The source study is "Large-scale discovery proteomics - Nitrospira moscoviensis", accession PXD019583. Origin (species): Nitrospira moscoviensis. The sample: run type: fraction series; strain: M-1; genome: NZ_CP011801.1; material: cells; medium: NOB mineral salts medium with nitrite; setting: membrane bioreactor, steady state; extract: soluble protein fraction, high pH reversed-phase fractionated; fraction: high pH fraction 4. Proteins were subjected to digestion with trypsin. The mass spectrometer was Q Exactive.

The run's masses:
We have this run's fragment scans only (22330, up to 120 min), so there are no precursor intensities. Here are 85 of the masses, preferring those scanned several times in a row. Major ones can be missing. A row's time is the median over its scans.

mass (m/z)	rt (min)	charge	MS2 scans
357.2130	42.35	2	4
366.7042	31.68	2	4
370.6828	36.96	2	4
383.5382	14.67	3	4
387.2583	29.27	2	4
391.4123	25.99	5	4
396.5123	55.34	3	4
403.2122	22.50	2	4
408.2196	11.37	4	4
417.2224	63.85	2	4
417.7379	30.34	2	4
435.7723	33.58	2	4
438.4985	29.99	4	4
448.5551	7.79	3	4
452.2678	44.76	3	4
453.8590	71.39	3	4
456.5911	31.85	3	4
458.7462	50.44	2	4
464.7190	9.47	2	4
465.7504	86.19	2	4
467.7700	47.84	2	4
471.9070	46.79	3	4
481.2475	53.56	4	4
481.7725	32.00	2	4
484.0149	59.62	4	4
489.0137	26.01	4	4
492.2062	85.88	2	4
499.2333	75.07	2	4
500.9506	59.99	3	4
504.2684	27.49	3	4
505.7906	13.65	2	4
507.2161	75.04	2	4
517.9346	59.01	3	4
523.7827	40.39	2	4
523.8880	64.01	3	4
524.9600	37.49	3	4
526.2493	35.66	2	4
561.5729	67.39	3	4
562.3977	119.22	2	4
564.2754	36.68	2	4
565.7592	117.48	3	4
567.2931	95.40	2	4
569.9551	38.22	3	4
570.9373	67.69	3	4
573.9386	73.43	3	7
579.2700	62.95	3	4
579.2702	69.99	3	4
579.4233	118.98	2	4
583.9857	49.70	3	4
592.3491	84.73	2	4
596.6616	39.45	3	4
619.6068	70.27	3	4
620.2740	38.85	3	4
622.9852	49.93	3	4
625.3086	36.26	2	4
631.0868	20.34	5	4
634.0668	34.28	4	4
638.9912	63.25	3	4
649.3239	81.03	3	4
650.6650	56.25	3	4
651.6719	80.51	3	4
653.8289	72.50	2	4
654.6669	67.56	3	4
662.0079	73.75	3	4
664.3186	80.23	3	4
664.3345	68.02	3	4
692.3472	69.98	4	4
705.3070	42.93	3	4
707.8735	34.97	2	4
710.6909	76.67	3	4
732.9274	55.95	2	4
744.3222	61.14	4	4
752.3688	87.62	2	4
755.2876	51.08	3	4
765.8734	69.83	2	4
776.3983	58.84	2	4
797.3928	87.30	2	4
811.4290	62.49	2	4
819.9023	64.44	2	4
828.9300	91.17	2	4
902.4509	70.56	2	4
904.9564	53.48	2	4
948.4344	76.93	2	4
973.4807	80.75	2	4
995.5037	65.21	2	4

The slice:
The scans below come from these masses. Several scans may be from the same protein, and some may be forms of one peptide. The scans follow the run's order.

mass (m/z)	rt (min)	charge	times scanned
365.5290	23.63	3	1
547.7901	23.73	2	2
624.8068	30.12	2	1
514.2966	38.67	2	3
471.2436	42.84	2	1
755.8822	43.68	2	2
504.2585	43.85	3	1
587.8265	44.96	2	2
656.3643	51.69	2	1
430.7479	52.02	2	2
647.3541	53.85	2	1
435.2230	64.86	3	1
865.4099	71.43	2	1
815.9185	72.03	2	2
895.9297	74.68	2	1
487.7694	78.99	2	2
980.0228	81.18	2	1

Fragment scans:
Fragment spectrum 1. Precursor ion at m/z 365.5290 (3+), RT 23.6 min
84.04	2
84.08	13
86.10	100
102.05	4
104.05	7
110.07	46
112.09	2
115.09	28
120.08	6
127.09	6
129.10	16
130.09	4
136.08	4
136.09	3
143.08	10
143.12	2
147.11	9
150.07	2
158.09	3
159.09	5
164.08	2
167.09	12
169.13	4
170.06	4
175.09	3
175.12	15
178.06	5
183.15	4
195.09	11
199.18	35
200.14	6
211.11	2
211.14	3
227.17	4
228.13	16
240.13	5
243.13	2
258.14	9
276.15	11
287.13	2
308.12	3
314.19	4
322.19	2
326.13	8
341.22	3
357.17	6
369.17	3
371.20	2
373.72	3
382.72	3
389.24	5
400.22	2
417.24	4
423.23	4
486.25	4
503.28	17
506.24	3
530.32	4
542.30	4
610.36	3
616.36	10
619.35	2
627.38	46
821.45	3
Suggested sequence: AAMGHPLLER, very strong
Source protein: Glycine--tRNA ligase alpha subunit (glyQ, A0A0K2GF60)
Marked peaks:
ion	m/z
E-H2O immonium	84.04
L/I immonium	86.10
E immonium	102.05
M immonium	104.05
H immonium	110.07
R-NH3 immonium	112.09
a2	115.09
b2	143.08
y1-NH3	158.09
internal GH-CO	167.09
y1	175.12
internal PL-CO	183.15
internal GH	195.09
internal LL-CO	199.18
internal PL	211.14
internal LL	227.17
internal LE	243.13
y2-NH3	287.13
y5^2+	314.19
internal MGH	326.13
y6-H2O^2+	373.72
y6^2+	382.72
y3-NH3	400.22
y3	417.24
y4	530.32
y5-NH3	610.36
y5	627.38
y7	821.45

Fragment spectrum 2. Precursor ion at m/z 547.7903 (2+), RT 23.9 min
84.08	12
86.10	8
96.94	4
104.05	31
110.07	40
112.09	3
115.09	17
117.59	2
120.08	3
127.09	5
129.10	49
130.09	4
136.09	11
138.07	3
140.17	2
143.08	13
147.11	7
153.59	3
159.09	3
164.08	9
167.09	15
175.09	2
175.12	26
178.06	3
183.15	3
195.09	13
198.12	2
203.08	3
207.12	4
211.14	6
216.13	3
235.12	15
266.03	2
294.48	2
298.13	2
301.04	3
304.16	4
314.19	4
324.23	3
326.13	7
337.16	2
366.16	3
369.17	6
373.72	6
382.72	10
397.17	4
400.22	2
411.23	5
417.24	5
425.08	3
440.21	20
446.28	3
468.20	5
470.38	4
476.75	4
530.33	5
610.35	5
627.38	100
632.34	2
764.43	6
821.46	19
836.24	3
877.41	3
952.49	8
Same neutral mass as scan 1, in a different charge state and at about the same time. Recurring here: that scan's b2, y1, y3, y4, y5, y5^2+, y6^2+ and y7.
Suggested sequence: AAMGHPLLER, very strong
Source protein: Glycine--tRNA ligase alpha subunit (glyQ, A0A0K2GF60)
Marked peaks:
ion	m/z
L/I immonium	86.10
M immonium	104.05
H immonium	110.07
R-NH3 immonium	112.09
a2	115.09
b2	143.08
internal GH-CO	167.09
internal AM-CO	175.09
y1	175.12
internal PL-CO	183.15
internal GH	195.09
internal AM	203.08
internal HP-CO	207.12
internal PL	211.14
internal HP	235.12
y2	304.16
y5^2+	314.19
internal PLL	324.23
internal MGH	326.13
y6-H2O^2+	373.72
y6^2+	382.72
internal AMGH	397.17
y3-NH3	400.22
y7^2+	411.23
y3	417.24
a5	440.21
b5	468.20
y8^2+	476.75
y4	530.33
y5-NH3	610.35
y5	627.38
y6	764.43
y7	821.46
y8	952.49

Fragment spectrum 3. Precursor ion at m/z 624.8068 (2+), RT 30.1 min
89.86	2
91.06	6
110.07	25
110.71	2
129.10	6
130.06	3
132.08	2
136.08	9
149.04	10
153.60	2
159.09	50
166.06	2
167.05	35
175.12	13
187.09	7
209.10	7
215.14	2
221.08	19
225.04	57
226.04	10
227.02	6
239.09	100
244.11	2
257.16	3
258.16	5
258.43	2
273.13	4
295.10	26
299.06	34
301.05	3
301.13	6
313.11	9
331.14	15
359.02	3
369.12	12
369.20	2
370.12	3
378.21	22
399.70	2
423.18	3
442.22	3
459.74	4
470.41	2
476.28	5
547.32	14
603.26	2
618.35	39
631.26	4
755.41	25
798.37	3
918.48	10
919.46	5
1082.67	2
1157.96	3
Suggested sequence: SGWYHAATTVR, very strong
Source protein: Uncharacterized protein (NITMOv2_4476, A0A0K2GIT2)
Marked peaks:
ion	m/z
H immonium	110.07
Y immonium	136.08
W immonium	159.09
y1	175.12
y2-NH3	257.16
b3	331.14
y7-H2O^2+	369.20
y7^2+	378.21
y8^2+	459.74
y4	476.28
y5	547.32
a5	603.26
y6	618.35
b5	631.26
y7	755.41
y8	918.48

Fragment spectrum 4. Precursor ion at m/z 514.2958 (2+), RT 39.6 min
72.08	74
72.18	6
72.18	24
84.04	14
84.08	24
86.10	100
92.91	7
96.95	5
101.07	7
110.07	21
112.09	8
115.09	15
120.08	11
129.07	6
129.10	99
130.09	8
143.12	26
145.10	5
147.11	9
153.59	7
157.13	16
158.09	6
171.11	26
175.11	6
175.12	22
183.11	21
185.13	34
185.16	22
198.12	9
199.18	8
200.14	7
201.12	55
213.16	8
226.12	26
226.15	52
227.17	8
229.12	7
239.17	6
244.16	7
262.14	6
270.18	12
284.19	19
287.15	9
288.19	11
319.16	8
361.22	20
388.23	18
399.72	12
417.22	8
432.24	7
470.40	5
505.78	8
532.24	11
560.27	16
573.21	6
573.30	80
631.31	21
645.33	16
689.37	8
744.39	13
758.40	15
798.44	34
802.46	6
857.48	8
Suggested sequence: IAVLAGDGVGR, very strong
Source protein: 3-isopropylmalate dehydrogenase (leuB, A0A0K2G8M7)
Marked peaks:
ion	m/z
V immonium	72.08
L/I immonium	86.10
R-NH3 immonium	112.09
a2	157.13
y1-NH3	158.09
y1	175.12
b2	185.13
b3	284.19
y4	388.23
parent-NH3^2+	505.78
y6	560.27
y7	631.31
y8	744.39

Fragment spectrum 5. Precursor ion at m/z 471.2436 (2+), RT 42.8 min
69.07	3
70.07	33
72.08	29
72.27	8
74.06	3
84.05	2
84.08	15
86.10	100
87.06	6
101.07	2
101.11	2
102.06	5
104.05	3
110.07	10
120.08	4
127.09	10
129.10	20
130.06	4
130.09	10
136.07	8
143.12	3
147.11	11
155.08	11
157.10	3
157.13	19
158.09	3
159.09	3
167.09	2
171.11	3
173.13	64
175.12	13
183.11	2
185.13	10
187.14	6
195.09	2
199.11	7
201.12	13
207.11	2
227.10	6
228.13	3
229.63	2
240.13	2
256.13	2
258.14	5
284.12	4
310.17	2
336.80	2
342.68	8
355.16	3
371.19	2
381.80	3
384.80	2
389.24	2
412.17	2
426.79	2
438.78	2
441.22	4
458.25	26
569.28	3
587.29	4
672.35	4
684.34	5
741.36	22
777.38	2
Suggested sequence: SLGPEPWR, very strong
Source protein: Glycine--tRNA ligase alpha subunit (glyQ, A0A0K2GF60)
Marked peaks:
ion	m/z
P immonium	70.07
E-H2O immonium	84.05
L/I immonium	86.10
E immonium	102.06
internal GP-CO	127.09
internal LG-CO	143.12
internal GP	155.08
y1-NH3	158.09
W immonium	159.09
internal LG	171.11
a2	173.13
y1	175.12
b2-H2O	183.11
internal PE-CO	199.11
b2	201.12
internal PE	227.10
b3-H2O	240.13
b3	258.14
internal GPE	284.12
y5^2+	342.68
y6^2+	371.19
y3-NH3	441.22
y3	458.25
y4-H2O	569.28
y4	587.29
y5	684.34
y6	741.36

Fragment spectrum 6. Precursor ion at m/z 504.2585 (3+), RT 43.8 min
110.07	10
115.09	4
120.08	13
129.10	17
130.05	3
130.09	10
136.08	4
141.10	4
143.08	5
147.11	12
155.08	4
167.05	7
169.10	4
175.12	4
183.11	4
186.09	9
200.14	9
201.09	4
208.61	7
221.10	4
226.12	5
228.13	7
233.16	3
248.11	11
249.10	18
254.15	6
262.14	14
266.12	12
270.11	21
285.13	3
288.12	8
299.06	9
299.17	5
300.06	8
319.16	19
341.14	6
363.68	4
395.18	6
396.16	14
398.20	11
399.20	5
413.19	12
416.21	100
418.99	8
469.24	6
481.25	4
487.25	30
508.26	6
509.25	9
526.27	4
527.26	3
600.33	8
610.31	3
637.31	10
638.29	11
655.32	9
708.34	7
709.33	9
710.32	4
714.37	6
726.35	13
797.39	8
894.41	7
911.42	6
Suggested sequence: QHFLEAANLAPGDK, very strong
Source protein: Uncharacterized protein (NITMOv2_1456, A0A0K2GAA6)
Marked peaks:
ion	m/z
H immonium	110.07
internal AA-CO	115.09
F immonium	120.08
y1-H2O	129.10
y1-NH3	130.09
internal AP-CO	141.10
internal AA	143.08
y1	147.11
internal PG	155.08
internal AP	169.10
internal AN	186.09
internal NL-CO	200.14
internal EA	201.09
y4^2+	208.61
internal APG	226.12
internal NL	228.13
b2-H2O	248.11
b2-NH3	249.10
y2	262.14
b2	266.12
internal PGD	270.11
internal HF	285.13
internal ANL	299.17
y3	319.16
internal APGD	341.14
b6^2+	363.68
b3-H2O	395.18
b3-NH3	396.16
y4-H2O	398.20
b7^2+	399.20
b3	413.19
y4	416.21
y5-H2O	469.24
y5	487.25
b4-H2O	508.26
b4-NH3	509.25
b4	526.27
internal HFLE	527.26
y6	600.33
b5-H2O	637.31
b5-NH3	638.29
b5	655.32
b6-H2O	708.34
y7	714.37
b6	726.35
b7	797.39
b8-NH3	894.41

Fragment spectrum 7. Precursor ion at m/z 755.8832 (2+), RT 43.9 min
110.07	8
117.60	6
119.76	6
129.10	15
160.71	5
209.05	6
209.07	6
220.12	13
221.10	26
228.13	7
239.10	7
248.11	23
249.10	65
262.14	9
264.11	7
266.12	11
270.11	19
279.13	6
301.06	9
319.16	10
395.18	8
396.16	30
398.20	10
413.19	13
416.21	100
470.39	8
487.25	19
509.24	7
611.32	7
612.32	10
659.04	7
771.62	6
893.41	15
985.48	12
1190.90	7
Same neutral mass as scan 6, at another charge and at about the same time. Recurring here: that scan's b2, b3, y2, y3, y4 and y5.
Suggested sequence: QHFLEAANLAPGDK, very strong
Source protein: Uncharacterized protein (NITMOv2_1456, A0A0K2GAA6)
Marked peaks:
ion	m/z
H immonium	110.07
y1-H2O	129.10
internal NL	228.13
b2-H2O	248.11
b2-NH3	249.10
y2	262.14
b2	266.12
internal PGD	270.11
y3	319.16
b3-H2O	395.18
b3-NH3	396.16
y4-H2O	398.20
b3	413.19
y4	416.21
y5	487.25
b4-NH3	509.24
b8-H2O	893.41
y10	985.48

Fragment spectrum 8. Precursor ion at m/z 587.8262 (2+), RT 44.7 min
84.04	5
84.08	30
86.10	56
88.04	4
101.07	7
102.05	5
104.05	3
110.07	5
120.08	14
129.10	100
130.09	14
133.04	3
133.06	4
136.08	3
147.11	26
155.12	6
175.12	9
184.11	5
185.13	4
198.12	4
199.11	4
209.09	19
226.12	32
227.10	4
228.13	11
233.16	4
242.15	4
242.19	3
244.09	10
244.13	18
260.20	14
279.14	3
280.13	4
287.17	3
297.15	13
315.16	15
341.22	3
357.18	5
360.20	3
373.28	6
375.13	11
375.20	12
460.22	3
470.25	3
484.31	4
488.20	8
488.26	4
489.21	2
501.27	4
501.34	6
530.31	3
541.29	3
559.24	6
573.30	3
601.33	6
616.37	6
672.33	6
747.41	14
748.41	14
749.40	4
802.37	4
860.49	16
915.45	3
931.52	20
Suggested sequence: DKALMDQIIK, very strong
Source protein: Uncharacterized protein (NITMOv2_4476, A0A0K2GIT2)
Marked peaks:
ion	m/z
Q-NH3 immonium	84.04
K-NH3 immonium	84.08
L/I immonium	86.10
a1	88.04
Q immonium	101.07
M immonium	104.05
y1-H2O	129.10
y1-NH3	130.09
y1	147.11
internal AL	185.13
b2-H2O	226.12
b2-NH3	227.10
internal QI	242.15
y2-H2O	242.19
internal DQ	244.09
b2	244.13
y2	260.20
a3	287.17
b3-H2O	297.15
b3	315.16
internal DQI	357.18
y3	373.28
internal MDQ	375.13
y4-NH3	484.31
y4	501.34
y9^2+	530.31
y5	616.37
y6	747.41
b7	802.37
y7	860.49
b8	915.45
y8	931.52

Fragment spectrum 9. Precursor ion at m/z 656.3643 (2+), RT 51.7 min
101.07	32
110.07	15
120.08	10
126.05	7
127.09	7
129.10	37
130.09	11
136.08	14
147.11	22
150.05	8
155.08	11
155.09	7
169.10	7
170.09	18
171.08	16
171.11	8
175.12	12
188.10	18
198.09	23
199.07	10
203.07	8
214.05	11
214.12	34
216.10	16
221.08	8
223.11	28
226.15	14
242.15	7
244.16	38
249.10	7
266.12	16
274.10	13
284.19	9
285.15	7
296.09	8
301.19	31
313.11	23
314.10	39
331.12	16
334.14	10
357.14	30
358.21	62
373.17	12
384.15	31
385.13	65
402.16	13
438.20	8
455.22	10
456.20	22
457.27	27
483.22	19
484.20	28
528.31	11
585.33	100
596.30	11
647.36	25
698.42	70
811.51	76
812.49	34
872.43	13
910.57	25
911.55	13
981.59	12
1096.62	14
Suggested sequence: QSDAVLLGAVGGPK, very strong
Source protein: 3-isopropylmalate dehydrogenase (leuB, A0A0K2G8M7)
Marked peaks:
ion	m/z
a1	101.07
internal GP-CO	127.09
y1-H2O	129.10
y1-NH3	130.09
y1	147.11
internal GP	155.08
internal AV	171.11
a2	188.10
b2-H2O	198.09
b2-NH3	199.07
internal SD	203.07
internal VGG	214.12
b2	216.10
y2-H2O	226.15
internal LGA	242.15
y2	244.16
internal SDA	274.10
internal AVL	284.19
internal GAVG	285.15
y3	301.19
b3-H2O	313.11
b3-NH3	314.10
b3	331.12
y4	358.21
internal SDAV	373.17
b4-H2O	384.15
b4-NH3	385.13
b4	402.16
y5	457.27
b5-H2O	483.22
b5-NH3	484.20
y6	528.31
y7	585.33
b6-H2O	596.30
parent-H2O^2+	647.36
y8	698.42
y9	811.51
y10	910.57

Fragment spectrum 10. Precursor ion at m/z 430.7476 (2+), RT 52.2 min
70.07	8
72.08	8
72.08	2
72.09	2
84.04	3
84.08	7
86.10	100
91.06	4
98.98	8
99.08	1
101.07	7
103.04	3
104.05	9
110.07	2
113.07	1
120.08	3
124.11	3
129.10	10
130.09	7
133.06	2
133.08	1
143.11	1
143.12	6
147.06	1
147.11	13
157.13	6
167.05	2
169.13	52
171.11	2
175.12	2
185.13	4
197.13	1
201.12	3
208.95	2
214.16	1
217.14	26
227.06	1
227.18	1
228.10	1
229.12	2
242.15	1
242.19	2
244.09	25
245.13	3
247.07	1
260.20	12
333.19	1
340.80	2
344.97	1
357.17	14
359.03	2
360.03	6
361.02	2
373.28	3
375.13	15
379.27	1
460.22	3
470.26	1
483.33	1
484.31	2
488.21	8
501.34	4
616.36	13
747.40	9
Compared with scan 8, the neutral mass is about 314.16 Da lighter. Shared peaks include scan 8's y1, y2, y3, y4, y5 and y6. Moved by the same mass: scan 8's b7 to 488.21 (b4 here).
Suggested sequence: LMDQIIK, very strong
Source protein: Uncharacterized protein (NITMOv2_4476, A0A0K2GIT2)
Marked peaks:
ion	m/z
Q-NH3 immonium	84.04
K-NH3 immonium	84.08
L/I immonium	86.10
Q immonium	101.07
M immonium	104.05
y1-H2O	129.10
y1-NH3	130.09
y1	147.11
internal QI-CO	214.16
a2	217.14
internal II	227.18
internal QI	242.15
y2-H2O	242.19
internal DQ	244.09
b2	245.13
internal MD	247.07
y2	260.20
internal DQI	357.17
y3	373.28
internal MDQ	375.13
a4	460.22
internal DQII	470.26
y4-H2O	483.33
y4-NH3	484.31
b4	488.21
y4	501.34
y5	616.36
y6	747.40

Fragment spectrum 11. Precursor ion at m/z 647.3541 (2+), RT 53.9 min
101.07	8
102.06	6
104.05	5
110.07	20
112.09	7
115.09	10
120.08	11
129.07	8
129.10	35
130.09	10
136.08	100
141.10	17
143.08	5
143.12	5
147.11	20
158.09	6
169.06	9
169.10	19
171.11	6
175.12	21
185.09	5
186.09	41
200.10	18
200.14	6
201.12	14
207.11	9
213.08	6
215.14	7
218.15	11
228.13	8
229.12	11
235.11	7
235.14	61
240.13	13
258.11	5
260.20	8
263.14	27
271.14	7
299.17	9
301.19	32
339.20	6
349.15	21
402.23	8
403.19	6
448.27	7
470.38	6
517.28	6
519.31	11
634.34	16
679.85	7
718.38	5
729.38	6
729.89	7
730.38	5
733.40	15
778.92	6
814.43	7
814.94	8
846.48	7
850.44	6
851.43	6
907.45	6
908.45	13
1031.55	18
Suggested sequence: VYANLVDASTLK, very strong
Source protein: 3-isopropylmalate dehydrogenase (leuB, A0A0K2G8M7)
Marked peaks:
ion	m/z
y1-H2O	129.10
y1-NH3	130.09
Y immonium	136.08
y1	147.11
a2	235.14
y2	260.20
b2	263.14
internal YAN	349.15
y4	448.27
y5	519.31
y6	634.34
y7	733.40
y8	846.48
y10	1031.55

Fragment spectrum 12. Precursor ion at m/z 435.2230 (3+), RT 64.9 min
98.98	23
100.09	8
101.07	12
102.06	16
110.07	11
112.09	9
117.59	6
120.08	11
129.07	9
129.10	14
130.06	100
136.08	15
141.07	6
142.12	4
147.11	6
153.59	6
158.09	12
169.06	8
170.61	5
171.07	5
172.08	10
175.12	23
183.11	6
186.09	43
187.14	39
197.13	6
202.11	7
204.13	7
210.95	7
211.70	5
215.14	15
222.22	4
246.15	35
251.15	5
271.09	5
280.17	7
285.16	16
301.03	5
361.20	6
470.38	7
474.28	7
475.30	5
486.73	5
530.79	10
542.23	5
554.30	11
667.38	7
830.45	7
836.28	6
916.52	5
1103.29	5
Suggested sequence: ANVLESSELWR, very strong
Source protein: 3-isopropylmalate dehydrogenase (leuB, A0A0K2G8M7)
Marked peaks:
ion	m/z
E immonium	102.06
R-NH3 immonium	112.09
a2	158.09
b2-NH3	169.06
y1	175.12
b2	186.09
b3	285.16
y2	361.20
y3	474.28

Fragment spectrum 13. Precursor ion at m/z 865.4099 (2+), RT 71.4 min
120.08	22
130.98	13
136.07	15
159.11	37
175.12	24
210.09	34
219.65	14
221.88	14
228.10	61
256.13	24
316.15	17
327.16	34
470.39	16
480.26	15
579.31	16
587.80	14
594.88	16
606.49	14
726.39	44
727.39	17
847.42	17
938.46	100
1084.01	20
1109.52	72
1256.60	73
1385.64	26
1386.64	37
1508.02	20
Suggested sequence: ASSVEFGNPDFVAYAR, strong
Source protein: Thiamine pyrophosphate enzyme, central domain family (NITMOv2_4047, A0A0K2GHN4)
Marked peaks:
ion	m/z
F immonium	120.08
Y immonium	136.07
y1	175.12
b3-H2O	228.10
internal SVE	316.15
b4-H2O	327.16
y4	480.26
y5	579.31
y6	726.39
y8	938.46
y10	1109.52
y11	1256.60
y12	1385.64
y12 13C	1386.64

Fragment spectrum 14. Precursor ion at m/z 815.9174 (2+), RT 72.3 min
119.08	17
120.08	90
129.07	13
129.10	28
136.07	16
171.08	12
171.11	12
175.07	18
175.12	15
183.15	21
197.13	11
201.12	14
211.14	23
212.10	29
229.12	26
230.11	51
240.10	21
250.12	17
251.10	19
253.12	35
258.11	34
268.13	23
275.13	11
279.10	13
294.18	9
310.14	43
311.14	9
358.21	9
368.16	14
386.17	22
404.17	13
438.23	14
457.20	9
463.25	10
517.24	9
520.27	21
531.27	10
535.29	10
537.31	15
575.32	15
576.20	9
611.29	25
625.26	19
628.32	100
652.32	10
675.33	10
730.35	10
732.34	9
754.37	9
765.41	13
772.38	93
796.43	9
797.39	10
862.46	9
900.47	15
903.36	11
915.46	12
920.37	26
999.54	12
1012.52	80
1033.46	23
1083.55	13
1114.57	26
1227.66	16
Suggested sequence: SSTQLDVKPPDPLFS, very strong
Source protein: Uncharacterized protein (NITMOv2_4476, A0A0K2GIT2)
Marked peaks:
ion	m/z
F immonium	120.08
b2	175.07
y2	253.12
b3-H2O	258.11
internal PPD	310.14
internal PLF	358.21
b4-H2O	386.17
b4	404.17
internal KPPD	438.23
y4	463.25
internal PPDPL	520.27
y6	675.33
y7-H2O	754.37
y7	772.38
y8	900.47
y9	999.54
y10	1114.57
y11	1227.66

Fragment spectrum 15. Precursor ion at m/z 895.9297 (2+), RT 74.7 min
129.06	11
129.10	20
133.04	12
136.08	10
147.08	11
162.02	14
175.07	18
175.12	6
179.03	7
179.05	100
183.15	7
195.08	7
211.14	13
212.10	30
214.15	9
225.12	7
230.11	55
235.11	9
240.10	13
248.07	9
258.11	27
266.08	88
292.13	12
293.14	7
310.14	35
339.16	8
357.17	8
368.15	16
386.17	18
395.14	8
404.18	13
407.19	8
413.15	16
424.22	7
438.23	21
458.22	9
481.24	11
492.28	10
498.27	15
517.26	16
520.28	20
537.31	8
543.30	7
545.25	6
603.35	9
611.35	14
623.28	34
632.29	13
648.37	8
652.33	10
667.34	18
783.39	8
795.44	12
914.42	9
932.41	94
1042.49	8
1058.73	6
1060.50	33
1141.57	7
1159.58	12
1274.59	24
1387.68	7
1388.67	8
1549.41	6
Compared with scan 14, this peptide measures about 160.02 Da heavier. Shared peaks include scan 14's b2 and b4. Shifted by that mass: scan 14's y2 to 413.15 (y3 here), y4 to 623.28 (y5 here), y7 to 932.41 (y8 here), y8 to 1060.50 (y9 here), y9 to 1159.58 (y10 here).
Suggested sequence: SSTQLDVKPPDPLFSC[Carbamidomethyl], very strong
Source protein: Uncharacterized protein (NITMOv2_4476, A0A0K2GIT2)
Marked peaks:
ion	m/z
C(cam) immonium	133.04
a2	147.08
b2	175.07
y1	179.05
internal PL-CO	183.15
internal PL	211.14
internal TQ-H2O	212.10
internal TQ	230.11
internal FS	235.11
y2-H2O	248.07
b3-H2O	258.11
y2	266.08
internal PPD	310.14
internal QLD	357.17
b4-H2O	386.17
y3-H2O	395.14
b4	404.18
internal PPDP	407.19
y3	413.15
internal KPPD	438.23
internal TQLD	458.22
b5	517.26
internal PPDPL	520.28
y5	623.28
b6	632.29
internal PPDPLF	667.34
y8-H2O	914.42
y8	932.41
y9-H2O	1042.49
y9	1060.50
y10-H2O	1141.57
y10	1159.58
y11	1274.59
y12	1387.68
y12 13C	1388.67

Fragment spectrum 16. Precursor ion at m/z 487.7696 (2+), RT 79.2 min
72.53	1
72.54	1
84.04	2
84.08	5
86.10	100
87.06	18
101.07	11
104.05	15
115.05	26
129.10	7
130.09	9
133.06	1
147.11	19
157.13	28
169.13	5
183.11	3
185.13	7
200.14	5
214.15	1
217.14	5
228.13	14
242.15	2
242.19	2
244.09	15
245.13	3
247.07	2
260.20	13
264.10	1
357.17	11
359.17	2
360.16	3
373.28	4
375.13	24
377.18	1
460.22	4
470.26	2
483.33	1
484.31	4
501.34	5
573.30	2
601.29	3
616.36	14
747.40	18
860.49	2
Against scan 10, this peptide measures about 114.04 Da heavier. The peaks in common include scan 10's y1, y2, y3, y4, y5 and y6. Shifted by that mass: that scan's b2 to 359.17 (b3 here).
Suggested sequence: [Carbamyl]-ALMDQIIK, strong
Source protein: Uncharacterized protein (NITMOv2_4476, A0A0K2GIT2)
Marked peaks:
ion	m/z
Q-NH3 immonium	84.04
K-NH3 immonium	84.08
L/I immonium	86.10
a1	87.06
Q immonium	101.07
M immonium	104.05
b1	115.05
y1-H2O	129.10
y1-NH3	130.09
y1	147.11
a2	200.14
internal QI-CO	214.15
internal LM-CO	217.14
b2	228.13
internal QI	242.15
y2-H2O	242.19
internal DQ	244.09
internal LM	245.13
internal MD	247.07
y2	260.20
internal DQI	357.17
b3	359.17
internal LMD	360.16
y3	373.28
internal MDQ	375.13
internal DQII	470.26
y4-H2O	483.33
y4-NH3	484.31
y4	501.34
y5	616.36
y6	747.40
y7	860.49

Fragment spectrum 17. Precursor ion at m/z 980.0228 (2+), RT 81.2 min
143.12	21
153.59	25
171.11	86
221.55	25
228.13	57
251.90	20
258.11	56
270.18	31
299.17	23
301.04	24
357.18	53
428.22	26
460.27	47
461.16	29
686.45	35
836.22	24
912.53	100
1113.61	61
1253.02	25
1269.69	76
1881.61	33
Suggested sequence: VAVQEYGVSNPELLEALK, strong
Source protein: Putative Uroporphyrinogen III synthase HemD (NITMOv2_4528, A0A0K2GJX4)
Marked peaks:
ion	m/z
a2	143.12
b2	171.11
internal VQ	228.13
internal QE	258.11
b3	270.18
internal AVQ	299.17
internal VQE	357.18
y4	460.27
y6	686.45
y8	912.53
y10	1113.61
y12	1269.69

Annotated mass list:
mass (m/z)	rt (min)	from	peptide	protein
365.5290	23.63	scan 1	AAMGHPLLER	glyQ
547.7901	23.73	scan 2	AAMGHPLLER	glyQ
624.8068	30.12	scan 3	SGWYHAATTVR	Uncharacterized protein (A0A0K2GIT2)
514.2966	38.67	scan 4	IAVLAGDGVGR	leuB
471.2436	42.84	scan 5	SLGPEPWR	glyQ
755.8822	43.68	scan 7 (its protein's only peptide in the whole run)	QHFLEAANLAPGDK	Uncharacterized protein (A0A0K2GAA6) (rests on one peptide)
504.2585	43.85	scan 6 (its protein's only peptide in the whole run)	QHFLEAANLAPGDK	Uncharacterized protein (A0A0K2GAA6) (rests on one peptide)
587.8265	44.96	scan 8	DKALMDQIIK	Uncharacterized protein (A0A0K2GIT2)
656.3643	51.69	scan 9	QSDAVLLGAVGGPK	leuB
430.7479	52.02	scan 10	LMDQIIK	Uncharacterized protein (A0A0K2GIT2)
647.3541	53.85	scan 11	VYANLVDASTLK	leuB
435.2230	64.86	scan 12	ANVLESSELWR	leuB
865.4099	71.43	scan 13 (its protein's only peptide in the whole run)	ASSVEFGNPDFVAYAR	Thiamine pyrophosphate enzyme, central domain family (A0A0K2GHN4) (rests on one peptide)
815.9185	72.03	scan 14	SSTQLDVKPPDPLFS	Uncharacterized protein (A0A0K2GIT2)
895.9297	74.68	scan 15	SSTQLDVKPPDPLFSC[Carbamidomethyl]	Uncharacterized protein (A0A0K2GIT2)
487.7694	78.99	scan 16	[Carbamyl]-ALMDQIIK	Uncharacterized protein (A0A0K2GIT2)
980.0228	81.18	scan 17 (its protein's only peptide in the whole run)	VAVQEYGVSNPELLEALK	Putative Uroporphyrinogen III synthase HemD (A0A0K2GJX4) (rests on one peptide)

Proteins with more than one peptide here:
- Scans 1, 2 and 5: 2 peptides of Glycine--tRNA ligase alpha subunit (glyQ, A0A0K2GF60). These scans cover residues 42-49 and 283-292 of its 307 residues.
- Scans 3, 8, 10, 14, 15 and 16: 6 peptides of Uncharacterized protein (NITMOv2_4476, A0A0K2GIT2). These scans cover residues 90-105, 121-131 and 136-145 of its 169 residues.
- Scans 4, 9, 11 and 12: 4 peptides of 3-isopropylmalate dehydrogenase (leuB, A0A0K2G8M7). These scans cover residues 5-15, 65-78, 110-121 and 193-203 of its 357 residues.